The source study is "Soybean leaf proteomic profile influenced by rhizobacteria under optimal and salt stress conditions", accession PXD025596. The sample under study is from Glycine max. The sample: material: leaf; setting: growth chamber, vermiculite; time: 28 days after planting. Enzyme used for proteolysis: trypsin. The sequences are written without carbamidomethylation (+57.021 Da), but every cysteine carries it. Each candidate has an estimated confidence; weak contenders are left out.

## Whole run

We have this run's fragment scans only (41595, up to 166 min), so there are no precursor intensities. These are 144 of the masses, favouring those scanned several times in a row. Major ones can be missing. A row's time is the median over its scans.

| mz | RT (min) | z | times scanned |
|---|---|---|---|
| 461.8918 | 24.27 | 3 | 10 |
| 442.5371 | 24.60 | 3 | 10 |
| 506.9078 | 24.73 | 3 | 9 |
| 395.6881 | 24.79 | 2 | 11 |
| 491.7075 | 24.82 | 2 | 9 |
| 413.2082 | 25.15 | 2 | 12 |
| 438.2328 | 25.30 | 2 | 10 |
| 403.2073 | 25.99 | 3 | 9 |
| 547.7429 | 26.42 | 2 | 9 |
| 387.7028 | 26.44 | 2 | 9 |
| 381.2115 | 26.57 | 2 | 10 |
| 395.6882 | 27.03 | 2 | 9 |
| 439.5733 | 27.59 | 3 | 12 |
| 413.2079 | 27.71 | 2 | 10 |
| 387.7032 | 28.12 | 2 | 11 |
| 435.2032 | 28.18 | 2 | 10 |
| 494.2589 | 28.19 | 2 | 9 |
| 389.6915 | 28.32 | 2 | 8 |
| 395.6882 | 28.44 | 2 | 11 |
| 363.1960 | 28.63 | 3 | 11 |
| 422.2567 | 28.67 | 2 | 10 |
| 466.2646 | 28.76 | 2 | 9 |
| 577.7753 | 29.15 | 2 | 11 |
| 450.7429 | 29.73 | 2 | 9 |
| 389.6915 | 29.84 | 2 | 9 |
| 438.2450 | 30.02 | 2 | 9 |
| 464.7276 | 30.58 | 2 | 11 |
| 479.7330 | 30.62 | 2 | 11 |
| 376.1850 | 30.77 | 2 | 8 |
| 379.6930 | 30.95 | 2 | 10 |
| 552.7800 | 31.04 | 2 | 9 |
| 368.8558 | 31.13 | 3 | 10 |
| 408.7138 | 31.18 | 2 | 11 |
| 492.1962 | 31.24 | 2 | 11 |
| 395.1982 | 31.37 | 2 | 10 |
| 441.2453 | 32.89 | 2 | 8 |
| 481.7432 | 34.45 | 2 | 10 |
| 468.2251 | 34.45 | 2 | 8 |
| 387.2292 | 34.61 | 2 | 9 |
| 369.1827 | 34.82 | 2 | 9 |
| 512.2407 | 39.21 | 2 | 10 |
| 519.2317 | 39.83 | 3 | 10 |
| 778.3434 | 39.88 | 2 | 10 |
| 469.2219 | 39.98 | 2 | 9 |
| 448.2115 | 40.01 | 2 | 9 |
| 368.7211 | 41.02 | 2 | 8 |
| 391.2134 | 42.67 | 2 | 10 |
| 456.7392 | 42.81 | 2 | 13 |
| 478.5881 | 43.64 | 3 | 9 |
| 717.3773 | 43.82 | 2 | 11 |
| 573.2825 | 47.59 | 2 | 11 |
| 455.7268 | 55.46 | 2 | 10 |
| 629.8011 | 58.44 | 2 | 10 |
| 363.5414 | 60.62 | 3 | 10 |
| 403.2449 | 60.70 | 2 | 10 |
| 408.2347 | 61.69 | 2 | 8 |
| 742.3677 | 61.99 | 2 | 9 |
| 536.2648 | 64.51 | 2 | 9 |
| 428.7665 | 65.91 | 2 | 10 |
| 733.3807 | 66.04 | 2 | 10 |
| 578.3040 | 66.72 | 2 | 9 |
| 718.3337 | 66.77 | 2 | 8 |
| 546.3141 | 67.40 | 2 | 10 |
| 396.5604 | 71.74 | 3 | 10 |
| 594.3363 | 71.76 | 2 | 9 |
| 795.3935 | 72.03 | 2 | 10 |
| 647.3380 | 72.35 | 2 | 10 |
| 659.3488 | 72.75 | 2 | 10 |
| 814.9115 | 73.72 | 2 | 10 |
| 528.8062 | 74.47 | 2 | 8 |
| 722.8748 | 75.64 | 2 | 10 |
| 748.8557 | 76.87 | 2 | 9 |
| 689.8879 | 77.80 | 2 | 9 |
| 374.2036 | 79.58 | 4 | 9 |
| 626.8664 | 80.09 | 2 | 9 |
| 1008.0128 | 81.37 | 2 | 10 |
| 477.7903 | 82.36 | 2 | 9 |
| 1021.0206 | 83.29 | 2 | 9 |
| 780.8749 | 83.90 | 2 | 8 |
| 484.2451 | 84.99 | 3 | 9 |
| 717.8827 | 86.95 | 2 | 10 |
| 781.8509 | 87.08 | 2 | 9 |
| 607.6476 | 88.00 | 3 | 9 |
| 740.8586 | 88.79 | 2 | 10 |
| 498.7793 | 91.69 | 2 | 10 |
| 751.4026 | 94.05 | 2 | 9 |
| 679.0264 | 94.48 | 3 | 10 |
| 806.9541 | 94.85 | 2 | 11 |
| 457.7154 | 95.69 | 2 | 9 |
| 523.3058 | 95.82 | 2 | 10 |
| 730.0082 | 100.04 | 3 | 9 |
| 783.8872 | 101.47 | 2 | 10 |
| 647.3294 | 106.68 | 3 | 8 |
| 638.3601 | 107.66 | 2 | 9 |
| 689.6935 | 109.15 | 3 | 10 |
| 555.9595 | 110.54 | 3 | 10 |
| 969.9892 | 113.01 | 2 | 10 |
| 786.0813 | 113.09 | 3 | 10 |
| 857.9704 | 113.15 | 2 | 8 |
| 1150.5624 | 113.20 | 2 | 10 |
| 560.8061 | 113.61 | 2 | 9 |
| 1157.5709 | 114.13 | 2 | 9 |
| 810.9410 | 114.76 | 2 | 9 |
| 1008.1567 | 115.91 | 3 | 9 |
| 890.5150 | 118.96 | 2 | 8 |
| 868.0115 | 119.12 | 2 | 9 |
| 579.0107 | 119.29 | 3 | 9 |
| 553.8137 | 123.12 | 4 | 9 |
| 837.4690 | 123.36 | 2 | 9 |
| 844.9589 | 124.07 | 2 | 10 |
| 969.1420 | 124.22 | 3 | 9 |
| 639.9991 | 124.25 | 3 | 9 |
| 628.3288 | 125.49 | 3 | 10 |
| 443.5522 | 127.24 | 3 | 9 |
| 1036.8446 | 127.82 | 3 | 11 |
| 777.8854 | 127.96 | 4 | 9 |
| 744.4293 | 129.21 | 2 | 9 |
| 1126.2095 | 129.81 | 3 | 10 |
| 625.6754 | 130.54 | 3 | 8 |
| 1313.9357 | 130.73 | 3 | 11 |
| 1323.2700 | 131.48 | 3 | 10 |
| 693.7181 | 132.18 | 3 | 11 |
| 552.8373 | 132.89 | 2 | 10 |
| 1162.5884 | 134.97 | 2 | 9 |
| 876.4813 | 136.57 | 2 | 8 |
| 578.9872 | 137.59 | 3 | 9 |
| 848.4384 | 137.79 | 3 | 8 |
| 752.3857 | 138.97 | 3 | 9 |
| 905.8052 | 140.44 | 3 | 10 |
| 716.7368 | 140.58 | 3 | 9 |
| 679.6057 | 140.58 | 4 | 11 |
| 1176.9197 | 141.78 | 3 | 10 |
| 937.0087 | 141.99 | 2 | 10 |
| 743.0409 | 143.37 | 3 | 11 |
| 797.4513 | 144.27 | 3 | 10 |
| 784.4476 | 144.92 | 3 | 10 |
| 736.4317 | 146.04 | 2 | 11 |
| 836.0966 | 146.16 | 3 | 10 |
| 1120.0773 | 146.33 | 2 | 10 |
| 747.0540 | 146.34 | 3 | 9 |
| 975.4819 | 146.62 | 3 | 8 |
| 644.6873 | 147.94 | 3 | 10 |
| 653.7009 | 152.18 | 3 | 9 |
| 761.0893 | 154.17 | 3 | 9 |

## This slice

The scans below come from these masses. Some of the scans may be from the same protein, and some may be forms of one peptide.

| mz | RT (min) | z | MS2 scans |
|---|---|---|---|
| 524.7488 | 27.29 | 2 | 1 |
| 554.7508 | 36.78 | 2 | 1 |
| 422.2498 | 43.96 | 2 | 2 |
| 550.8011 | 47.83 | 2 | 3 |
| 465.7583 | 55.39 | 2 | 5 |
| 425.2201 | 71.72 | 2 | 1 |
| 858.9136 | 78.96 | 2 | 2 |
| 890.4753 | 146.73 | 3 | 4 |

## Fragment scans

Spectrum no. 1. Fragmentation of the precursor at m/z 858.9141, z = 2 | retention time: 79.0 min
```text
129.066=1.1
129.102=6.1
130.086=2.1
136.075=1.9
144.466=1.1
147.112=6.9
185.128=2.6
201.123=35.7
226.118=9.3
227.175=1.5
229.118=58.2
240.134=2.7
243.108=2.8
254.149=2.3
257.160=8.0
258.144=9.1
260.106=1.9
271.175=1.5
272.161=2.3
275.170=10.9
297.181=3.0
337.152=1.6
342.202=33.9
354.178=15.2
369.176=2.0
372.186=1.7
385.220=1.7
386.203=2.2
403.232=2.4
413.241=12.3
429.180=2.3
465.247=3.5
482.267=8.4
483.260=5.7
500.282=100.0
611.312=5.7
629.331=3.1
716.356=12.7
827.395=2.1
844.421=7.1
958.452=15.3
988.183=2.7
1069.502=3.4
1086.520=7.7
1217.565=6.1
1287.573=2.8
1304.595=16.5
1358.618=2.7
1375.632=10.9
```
Ions assigned: 129.102: y1-H2O | 130.086: y1-NH3 | 147.112: y1 | 185.128: int LA | 201.123: a2 | 226.118: int PQ | 227.175: int LL | 229.118: b2 | 243.108: int QN | 254.149: int LAS-H2O | 257.160: y2-H2O | 258.144: y2-NH3 | 260.106: int MQ | 272.161: int LAS | 275.170: y2 | 342.202: b3 | 354.178: int PQQ | 385.220: y3-H2O | 386.203: y3-NH3 | 403.232: y3 | 413.241: b4 | 482.267: b5-H2O | 483.260: y4-NH3 | 500.282: y4 | 611.312: y5-H2O | 629.331: y5 | 716.356: y6 | 827.395: y7-NH3 | 844.421: y7 | 958.452: y8 | 1069.502: y9-NH3 | 1086.520: y9 | 1217.565: b11 | 1287.573: y11-NH3 | 1304.595: y11 | 1358.618: y12-NH3 | 1375.632: y12
Best match: DLLASMQNQSEPQQK
How sure: 0.99
Source protein: 26S proteasome non-ATPase regulatory subunit 4 homolog (LOC100803975, I1LI24)

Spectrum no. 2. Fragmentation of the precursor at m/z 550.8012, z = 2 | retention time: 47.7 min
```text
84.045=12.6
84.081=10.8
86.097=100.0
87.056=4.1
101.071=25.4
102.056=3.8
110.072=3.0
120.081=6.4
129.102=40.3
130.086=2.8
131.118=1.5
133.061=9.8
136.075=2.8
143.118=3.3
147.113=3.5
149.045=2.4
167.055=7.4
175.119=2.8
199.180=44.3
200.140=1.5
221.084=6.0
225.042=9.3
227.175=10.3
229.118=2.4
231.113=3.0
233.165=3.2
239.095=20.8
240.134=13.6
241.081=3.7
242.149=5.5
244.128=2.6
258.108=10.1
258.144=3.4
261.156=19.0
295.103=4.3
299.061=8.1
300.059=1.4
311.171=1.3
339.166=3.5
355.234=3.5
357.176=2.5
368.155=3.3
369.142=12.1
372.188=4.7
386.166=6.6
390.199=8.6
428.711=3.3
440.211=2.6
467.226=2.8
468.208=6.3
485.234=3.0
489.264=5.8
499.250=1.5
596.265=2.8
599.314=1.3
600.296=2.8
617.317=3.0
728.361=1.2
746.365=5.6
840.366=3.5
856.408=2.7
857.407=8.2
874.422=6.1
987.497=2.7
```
Ions assigned: 84.045: E-H2O immonium | 84.081: K-NH3 immonium | 86.097: L/I immonium | 101.071: Q immonium | 102.056: E immonium | 129.102: y1-H2O | 130.086: y1-NH3 | 147.113: y1 | 199.180: a2 | 227.175: b2 | 229.118: int LD | 242.149: int LAG | 258.144: y2-NH3 | 355.234: b4 | 357.176: int LDQ | 372.188: y3-H2O | 390.199: y3 | 428.711: y9-H2O++ | 728.361: y7-H2O | 746.365: y7 | 856.408: y9-H2O | 857.407: y9-NH3 | 874.422: y9 | 987.497: y10
Best match: LLAGGEGLDQK
How sure: 0.90
Lower-ranked matches: LLAGEGGLDQK, 0.05
Two adjacent residues could be the other way round.
Source protein: Uncharacterized protein (LOC100817881, K7LTS9)

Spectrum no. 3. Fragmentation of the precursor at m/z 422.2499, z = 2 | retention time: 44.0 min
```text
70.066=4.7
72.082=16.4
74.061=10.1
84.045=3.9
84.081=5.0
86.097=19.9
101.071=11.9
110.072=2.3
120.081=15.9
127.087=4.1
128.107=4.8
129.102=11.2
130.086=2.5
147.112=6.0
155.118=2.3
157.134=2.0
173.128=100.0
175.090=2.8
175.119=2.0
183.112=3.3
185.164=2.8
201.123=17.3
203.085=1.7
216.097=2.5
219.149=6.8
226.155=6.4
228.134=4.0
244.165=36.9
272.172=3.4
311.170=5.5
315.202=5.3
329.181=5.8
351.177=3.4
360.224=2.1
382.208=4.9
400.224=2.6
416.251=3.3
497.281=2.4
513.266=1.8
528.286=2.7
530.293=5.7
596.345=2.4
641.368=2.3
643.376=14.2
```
Ions assigned: 70.066: P immonium | 72.082: V immonium | 74.061: a1 | 84.081: K-NH3 immonium | 86.097: L/I immonium | 129.102: y1-H2O | 130.086: y1-NH3 | 147.112: y1 | 173.128: a2 | 183.112: b2-H2O | 201.123: b2 | 216.097: int NT | 226.155: y2-H2O | 228.134: int LN | 244.165: y2 | 311.170: int LNT-H2O | 315.202: y3 | 329.181: int LNT | 416.251: y4 | 513.266: y5-NH3 | 530.293: y5 | 643.376: y6
Best match: TVLNTAPK
How sure: 0.99
Source protein: Bifunctional inhibitor/plant lipid transfer protein/seed storage helical domain-containing protein (LOC100815286, I1MDV5)

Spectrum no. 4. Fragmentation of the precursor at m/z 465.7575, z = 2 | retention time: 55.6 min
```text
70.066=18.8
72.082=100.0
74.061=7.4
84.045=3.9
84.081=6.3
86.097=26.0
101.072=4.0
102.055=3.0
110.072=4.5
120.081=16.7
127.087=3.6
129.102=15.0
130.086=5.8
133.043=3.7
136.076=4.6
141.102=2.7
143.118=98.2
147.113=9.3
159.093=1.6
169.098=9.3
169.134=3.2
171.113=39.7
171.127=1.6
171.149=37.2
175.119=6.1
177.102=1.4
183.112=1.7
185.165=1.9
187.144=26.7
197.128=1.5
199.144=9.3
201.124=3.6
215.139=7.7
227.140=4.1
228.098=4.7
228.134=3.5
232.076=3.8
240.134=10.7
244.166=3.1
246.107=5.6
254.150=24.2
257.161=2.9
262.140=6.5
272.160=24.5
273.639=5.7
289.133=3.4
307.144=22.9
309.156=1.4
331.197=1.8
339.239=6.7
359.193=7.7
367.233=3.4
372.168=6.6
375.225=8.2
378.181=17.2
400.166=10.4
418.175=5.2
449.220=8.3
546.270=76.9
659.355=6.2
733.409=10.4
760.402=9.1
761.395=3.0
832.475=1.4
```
Ions assigned: 70.066: P immonium | 72.082: V immonium | 74.061: T immonium | 84.081: K-NH3 immonium | 86.097: L/I immonium | 129.102: y1-H2O | 130.086: y1-NH3 | 133.043: C(cam) immonium | 141.102: int PA-CO | 143.118: a2 | 147.113: y1 | 169.098: int PA | 171.113: b2 | 183.112: int VT-H2O | 187.144: int TL-CO | 197.128: int TL-H2O | 201.124: int VT | 215.139: int TL | 232.076: int AC | 240.134: int PAA | 244.166: a3 | 254.150: b3-H2O | 272.160: b3 | 273.639: y5++ | 289.133: y2-H2O | 307.144: y2 | 367.233: b4-H2O | 378.181: y3 | 400.166: int PAAC | 449.220: y4 | 546.270: y5 | 659.355: y6 | 760.402: y7
Best match: AVTLPAACK
How sure: 0.99
Source protein: Bifunctional inhibitor/plant lipid transfer protein/seed storage helical domain-containing protein (LOC100815286, I1MDV5)

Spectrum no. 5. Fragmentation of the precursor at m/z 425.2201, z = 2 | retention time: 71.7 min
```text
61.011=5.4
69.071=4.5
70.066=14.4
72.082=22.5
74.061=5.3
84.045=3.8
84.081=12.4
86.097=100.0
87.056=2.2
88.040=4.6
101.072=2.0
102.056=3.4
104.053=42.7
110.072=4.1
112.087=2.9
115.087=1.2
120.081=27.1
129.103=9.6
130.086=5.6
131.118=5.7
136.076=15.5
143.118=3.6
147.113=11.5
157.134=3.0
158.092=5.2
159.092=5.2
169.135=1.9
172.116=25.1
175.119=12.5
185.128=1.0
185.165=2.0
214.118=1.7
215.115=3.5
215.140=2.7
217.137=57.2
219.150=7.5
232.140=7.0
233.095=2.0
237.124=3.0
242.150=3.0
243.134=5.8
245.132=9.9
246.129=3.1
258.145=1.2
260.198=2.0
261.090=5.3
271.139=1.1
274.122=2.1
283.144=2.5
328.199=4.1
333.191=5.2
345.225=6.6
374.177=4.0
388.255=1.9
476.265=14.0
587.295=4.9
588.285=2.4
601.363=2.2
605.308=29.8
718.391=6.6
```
Ions assigned: 84.045: E-H2O immonium | 86.097: L/I immonium | 102.056: E immonium | 104.053: M immonium | 112.087: R-NH3 immonium | 158.092: y1-NH3 | 175.119: y1 | 215.115: y2-NH3 | 215.140: int LE-CO | 217.137: a2 | 232.140: y2 | 233.095: int EM-CO | 243.134: int LE | 245.132: b2 | 261.090: int EM | 328.199: y3-NH3 | 345.225: y3 | 374.177: b3 | 476.265: y4 | 587.295: y5-H2O | 588.285: y5-NH3 | 605.308: y5 | 718.391: y6
Best match: MLEMIGR
How sure: 0.95
Source protein: 26S proteasome non-ATPase regulatory subunit 4 homolog (LOC100803975, I1LI24)

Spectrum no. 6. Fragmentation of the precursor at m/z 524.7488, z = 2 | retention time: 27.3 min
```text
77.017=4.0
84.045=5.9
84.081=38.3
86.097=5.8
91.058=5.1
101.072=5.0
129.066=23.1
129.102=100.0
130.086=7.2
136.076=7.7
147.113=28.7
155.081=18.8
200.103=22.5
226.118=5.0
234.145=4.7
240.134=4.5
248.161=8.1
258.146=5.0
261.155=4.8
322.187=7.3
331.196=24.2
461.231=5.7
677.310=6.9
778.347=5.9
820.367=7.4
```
Ions assigned: 84.045: E-H2O immonium | 84.081: K-NH3 immonium | 101.072: a2 | 129.066: b2 | 129.102: y1-H2O | 130.086: y1-NH3 | 147.113: y1 | 200.103: b3 | 261.155: y2 | 461.231: y4 | 677.310: y6
Best match: AGAATSEAENK
How sure: 0.99
Source protein: 26S proteasome non-ATPase regulatory subunit 4 homolog (LOC100803975, I1LI24)

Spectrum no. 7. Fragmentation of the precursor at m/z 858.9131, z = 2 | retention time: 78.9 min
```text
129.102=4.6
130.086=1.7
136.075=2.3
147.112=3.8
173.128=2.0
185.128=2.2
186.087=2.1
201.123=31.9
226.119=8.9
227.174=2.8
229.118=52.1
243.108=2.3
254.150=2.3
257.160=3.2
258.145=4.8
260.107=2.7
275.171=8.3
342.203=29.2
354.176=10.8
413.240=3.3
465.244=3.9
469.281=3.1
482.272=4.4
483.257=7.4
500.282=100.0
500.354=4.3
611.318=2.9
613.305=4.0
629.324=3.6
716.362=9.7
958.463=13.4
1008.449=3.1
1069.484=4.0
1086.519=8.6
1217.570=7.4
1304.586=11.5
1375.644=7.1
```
The same precursor as scan 1 and at about the same time. Shared peaks include scan 1's y2, y4, y5, y6, y8, y9, y11 and y12.
Ions assigned: 129.102: y1-H2O | 130.086: y1-NH3 | 147.112: y1 | 185.128: int LA | 201.123: a2 | 226.119: int PQ | 227.174: int LL | 229.118: b2 | 243.108: int QN | 257.160: y2-H2O | 258.145: y2-NH3 | 260.107: int MQ | 275.171: y2 | 342.203: b3 | 354.176: int PQQ | 413.240: b4 | 482.272: y4-H2O | 483.257: y4-NH3 | 500.282: y4 | 611.318: y5-H2O | 613.305: b6-H2O | 629.324: y5 | 716.362: y6 | 958.463: y8 | 1069.484: y9-NH3 | 1086.519: y9 | 1304.586: y11 | 1375.644: y12
Best match: DLLASMQNQSEPQQK
How sure: 0.99
Source protein: 26S proteasome non-ATPase regulatory subunit 4 homolog (LOC100803975, I1LI24)

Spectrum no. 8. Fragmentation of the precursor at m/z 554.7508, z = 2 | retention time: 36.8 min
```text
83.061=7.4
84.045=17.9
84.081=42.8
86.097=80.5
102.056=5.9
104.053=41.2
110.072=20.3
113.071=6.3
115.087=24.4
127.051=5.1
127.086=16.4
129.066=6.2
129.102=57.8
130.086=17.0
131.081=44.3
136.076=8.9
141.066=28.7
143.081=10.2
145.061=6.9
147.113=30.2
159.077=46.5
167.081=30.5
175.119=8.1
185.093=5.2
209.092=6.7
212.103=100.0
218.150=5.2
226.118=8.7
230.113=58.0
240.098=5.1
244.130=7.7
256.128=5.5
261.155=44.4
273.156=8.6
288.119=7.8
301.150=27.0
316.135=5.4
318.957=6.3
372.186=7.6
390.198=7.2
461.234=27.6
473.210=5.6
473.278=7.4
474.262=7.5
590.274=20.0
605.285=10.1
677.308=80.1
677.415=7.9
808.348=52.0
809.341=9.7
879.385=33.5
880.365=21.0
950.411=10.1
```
Ions assigned: 84.045: E-H2O immonium | 84.081: K-NH3 immonium | 102.056: E immonium | 104.053: M immonium | 115.087: int AA-CO | 129.102: y1-H2O | 130.086: y1-NH3 | 131.081: a2 | 141.066: b2-H2O | 143.081: int AA | 147.113: y1 | 159.077: b2 | 212.103: b3-H2O | 230.113: b3 | 244.130: y2-NH3 | 261.155: y2 | 273.156: a4 | 288.119: int SEA | 301.150: b4 | 372.186: y3-H2O | 390.198: y3 | 461.234: y4 | 590.274: y5 | 677.308: y6 | 808.348: y7 | 879.385: y8
Best match: ASAAMSEAENK
How sure: 0.99
Source protein: a variant or close relative of 26S proteasome non-ATPase regulatory subunit 4 homolog (LOC100803975, I1LI24)

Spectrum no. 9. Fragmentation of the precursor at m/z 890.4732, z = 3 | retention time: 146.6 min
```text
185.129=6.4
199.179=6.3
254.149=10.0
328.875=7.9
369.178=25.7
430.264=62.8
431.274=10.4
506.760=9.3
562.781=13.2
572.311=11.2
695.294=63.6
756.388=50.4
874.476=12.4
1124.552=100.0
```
Ions assigned: 185.129: int LA | 199.179: a2 | 254.149: int PGV | 369.178: int PGVD | 430.264: y4 | 562.781: y11++ | 756.388: y7 | 1124.552: y11
Best match: LLADQSFVSSILASLPGVDPNDPSVK
How sure: 0.60
Source protein: 26S proteasome non-ATPase regulatory subunit 4 homolog (LOC100803975, I1LI24), if the peptide is right

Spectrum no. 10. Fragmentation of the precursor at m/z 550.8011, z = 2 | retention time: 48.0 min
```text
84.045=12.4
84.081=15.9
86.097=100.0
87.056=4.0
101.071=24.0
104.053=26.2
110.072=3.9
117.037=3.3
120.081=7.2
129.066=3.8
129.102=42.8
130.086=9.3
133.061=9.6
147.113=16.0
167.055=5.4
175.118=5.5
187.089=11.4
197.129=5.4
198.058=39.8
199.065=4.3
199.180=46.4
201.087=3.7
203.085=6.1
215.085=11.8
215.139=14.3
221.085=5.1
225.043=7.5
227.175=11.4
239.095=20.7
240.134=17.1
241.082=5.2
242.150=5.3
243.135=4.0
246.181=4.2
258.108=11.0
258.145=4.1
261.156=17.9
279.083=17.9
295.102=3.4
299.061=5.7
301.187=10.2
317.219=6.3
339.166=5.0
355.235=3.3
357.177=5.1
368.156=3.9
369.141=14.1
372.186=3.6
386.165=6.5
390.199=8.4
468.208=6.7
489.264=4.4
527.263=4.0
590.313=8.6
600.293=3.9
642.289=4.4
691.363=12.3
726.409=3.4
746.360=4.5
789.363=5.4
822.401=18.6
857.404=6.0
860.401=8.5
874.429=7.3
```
The same precursor as scan 2 and at about the same time. Shared peaks include that scan's b2, b4, y1, y3 and y9.
Ions assigned: 84.045: E-H2O immonium | 84.081: K-NH3 immonium | 86.097: L/I immonium | 101.071: Q immonium | 129.102: y1-H2O | 130.086: y1-NH3 | 147.113: y1 | 199.180: a2 | 227.175: b2 | 242.150: int LAG | 258.145: y2-NH3 | 355.235: b4 | 357.177: int LDQ | 372.186: y3-H2O | 390.199: y3 | 857.404: y9-NH3 | 874.429: y9
Best match: LLAGGEGLDQK
How sure: 0.90
Source protein: Uncharacterized protein (LOC100817881, K7LTS9)
Likely interfering peptide: MM[Oxidation]MTSGEAVK [z=2] - 246.181: y2 | 279.083: b2 | 317.219: y3 | 590.313: y6 | 691.363: y7 | 822.401: y8

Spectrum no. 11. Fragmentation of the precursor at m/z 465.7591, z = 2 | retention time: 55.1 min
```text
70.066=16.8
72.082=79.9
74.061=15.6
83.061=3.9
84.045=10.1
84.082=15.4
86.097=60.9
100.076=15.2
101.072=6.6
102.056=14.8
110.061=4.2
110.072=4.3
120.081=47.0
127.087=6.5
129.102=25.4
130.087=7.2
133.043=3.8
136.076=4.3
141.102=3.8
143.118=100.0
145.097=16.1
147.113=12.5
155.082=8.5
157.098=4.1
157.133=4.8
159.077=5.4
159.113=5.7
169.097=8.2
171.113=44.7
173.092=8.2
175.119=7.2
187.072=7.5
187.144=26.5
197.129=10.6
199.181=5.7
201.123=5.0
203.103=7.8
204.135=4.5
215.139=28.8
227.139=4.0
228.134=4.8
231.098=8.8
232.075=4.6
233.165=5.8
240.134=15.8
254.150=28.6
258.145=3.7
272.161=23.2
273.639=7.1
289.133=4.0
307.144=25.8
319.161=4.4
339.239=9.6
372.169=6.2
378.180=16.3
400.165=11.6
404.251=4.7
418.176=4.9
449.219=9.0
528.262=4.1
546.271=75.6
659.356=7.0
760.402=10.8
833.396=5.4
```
Same precursor as scan 4 and at about the same time. Shared peaks include that scan's y1, y2, y3, y4, y5, y5++, y6 and y7.
Ions assigned: 70.066: P immonium | 72.082: V immonium | 74.061: T immonium | 84.082: K-NH3 immonium | 86.097: L/I immonium | 129.102: y1-H2O | 130.087: y1-NH3 | 133.043: C(cam) immonium | 141.102: int PA-CO | 143.118: a2 | 147.113: y1 | 169.097: int PA | 171.113: b2 | 187.144: int TL-CO | 197.129: int TL-H2O | 201.123: int VT | 215.139: int TL | 232.075: int AC | 240.134: int PAA | 254.150: b3-H2O | 272.161: b3 | 273.639: y5++ | 289.133: y2-H2O | 307.144: y2 | 378.180: y3 | 400.165: int PAAC | 449.219: y4 | 546.271: y5 | 659.356: y6 | 760.402: y7
Best match: AVTLPAACK
How sure: 0.99
Source protein: Bifunctional inhibitor/plant lipid transfer protein/seed storage helical domain-containing protein (LOC100815286, I1MDV5)

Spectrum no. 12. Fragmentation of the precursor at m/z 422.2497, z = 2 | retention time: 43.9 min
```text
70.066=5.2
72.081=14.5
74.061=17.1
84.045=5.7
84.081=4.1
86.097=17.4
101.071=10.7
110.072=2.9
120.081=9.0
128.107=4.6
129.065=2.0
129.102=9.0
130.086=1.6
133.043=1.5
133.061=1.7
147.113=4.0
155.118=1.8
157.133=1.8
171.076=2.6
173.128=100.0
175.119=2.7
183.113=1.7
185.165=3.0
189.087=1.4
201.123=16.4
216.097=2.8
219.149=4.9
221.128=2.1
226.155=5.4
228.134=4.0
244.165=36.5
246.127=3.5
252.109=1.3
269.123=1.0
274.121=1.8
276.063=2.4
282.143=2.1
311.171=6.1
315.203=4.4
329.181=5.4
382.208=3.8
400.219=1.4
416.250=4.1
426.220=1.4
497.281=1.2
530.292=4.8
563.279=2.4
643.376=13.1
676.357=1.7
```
Same precursor as scan 3 and at about the same time. The peaks in common include scan 3's b2, y1, y2, y3, y4, y5 and y6.
Ions assigned: 70.066: P immonium | 72.081: V immonium | 74.061: a1 | 84.081: K-NH3 immonium | 86.097: L/I immonium | 129.102: y1-H2O | 130.086: y1-NH3 | 147.113: y1 | 173.128: a2 | 183.113: b2-H2O | 201.123: b2 | 216.097: int NT | 226.155: y2-H2O | 228.134: int LN | 244.165: y2 | 311.171: int LNT-H2O | 315.203: y3 | 329.181: int LNT | 400.219: int LNTA | 416.250: y4 | 530.292: y5 | 643.376: y6
Best match: TVLNTAPK
How sure: 0.99
Source protein: Bifunctional inhibitor/plant lipid transfer protein/seed storage helical domain-containing protein (LOC100815286, I1MDV5)

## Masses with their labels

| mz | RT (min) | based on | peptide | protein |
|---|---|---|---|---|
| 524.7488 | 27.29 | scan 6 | AGAATSEAENK | 26S proteasome non-ATPase regulatory subunit 4 homolog (I1LI24) |
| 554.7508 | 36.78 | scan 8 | ASAAMSEAENK | a variant or close relative of 26S proteasome non-ATPase regulatory subunit 4 homolog (I1LI24) |
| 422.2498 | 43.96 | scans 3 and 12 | TVLNTAPK | Bifunctional inhibitor/plant lipid transfer protein/seed storage helical domain-containing protein (I1MDV5) |
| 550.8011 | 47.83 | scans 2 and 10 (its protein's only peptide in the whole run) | LLAGGEGLDQK | Uncharacterized protein (K7LTS9) (rests on one peptide) |
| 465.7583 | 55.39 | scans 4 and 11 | AVTLPAACK | Bifunctional inhibitor/plant lipid transfer protein/seed storage helical domain-containing protein (I1MDV5) |
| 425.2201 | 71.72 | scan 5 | MLEMIGR | 26S proteasome non-ATPase regulatory subunit 4 homolog (I1LI24) |
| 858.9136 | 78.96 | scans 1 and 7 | DLLASMQNQSEPQQK | 26S proteasome non-ATPase regulatory subunit 4 homolog (I1LI24) |
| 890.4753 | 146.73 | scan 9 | LLADQSFVSSILASLPGVDPNDPSVK (uncertain) | 26S proteasome non-ATPase regulatory subunit 4 homolog (I1LI24), if the peptide is right |

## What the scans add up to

- Scans 1, 5, 6, 7 and 8: 4 peptides of 26S proteasome non-ATPase regulatory subunit 4 homolog (LOC100803975, I1LI24) or of its close relatives. Scan 9 may belong here too.
- Scans 3, 4, 11 and 12: 2 peptides of Bifunctional inhibitor/plant lipid transfer protein/seed storage helical domain-containing protein (LOC100815286, I1MDV5). These scans cover residues 70-77 and 98-106 of its 177 residues.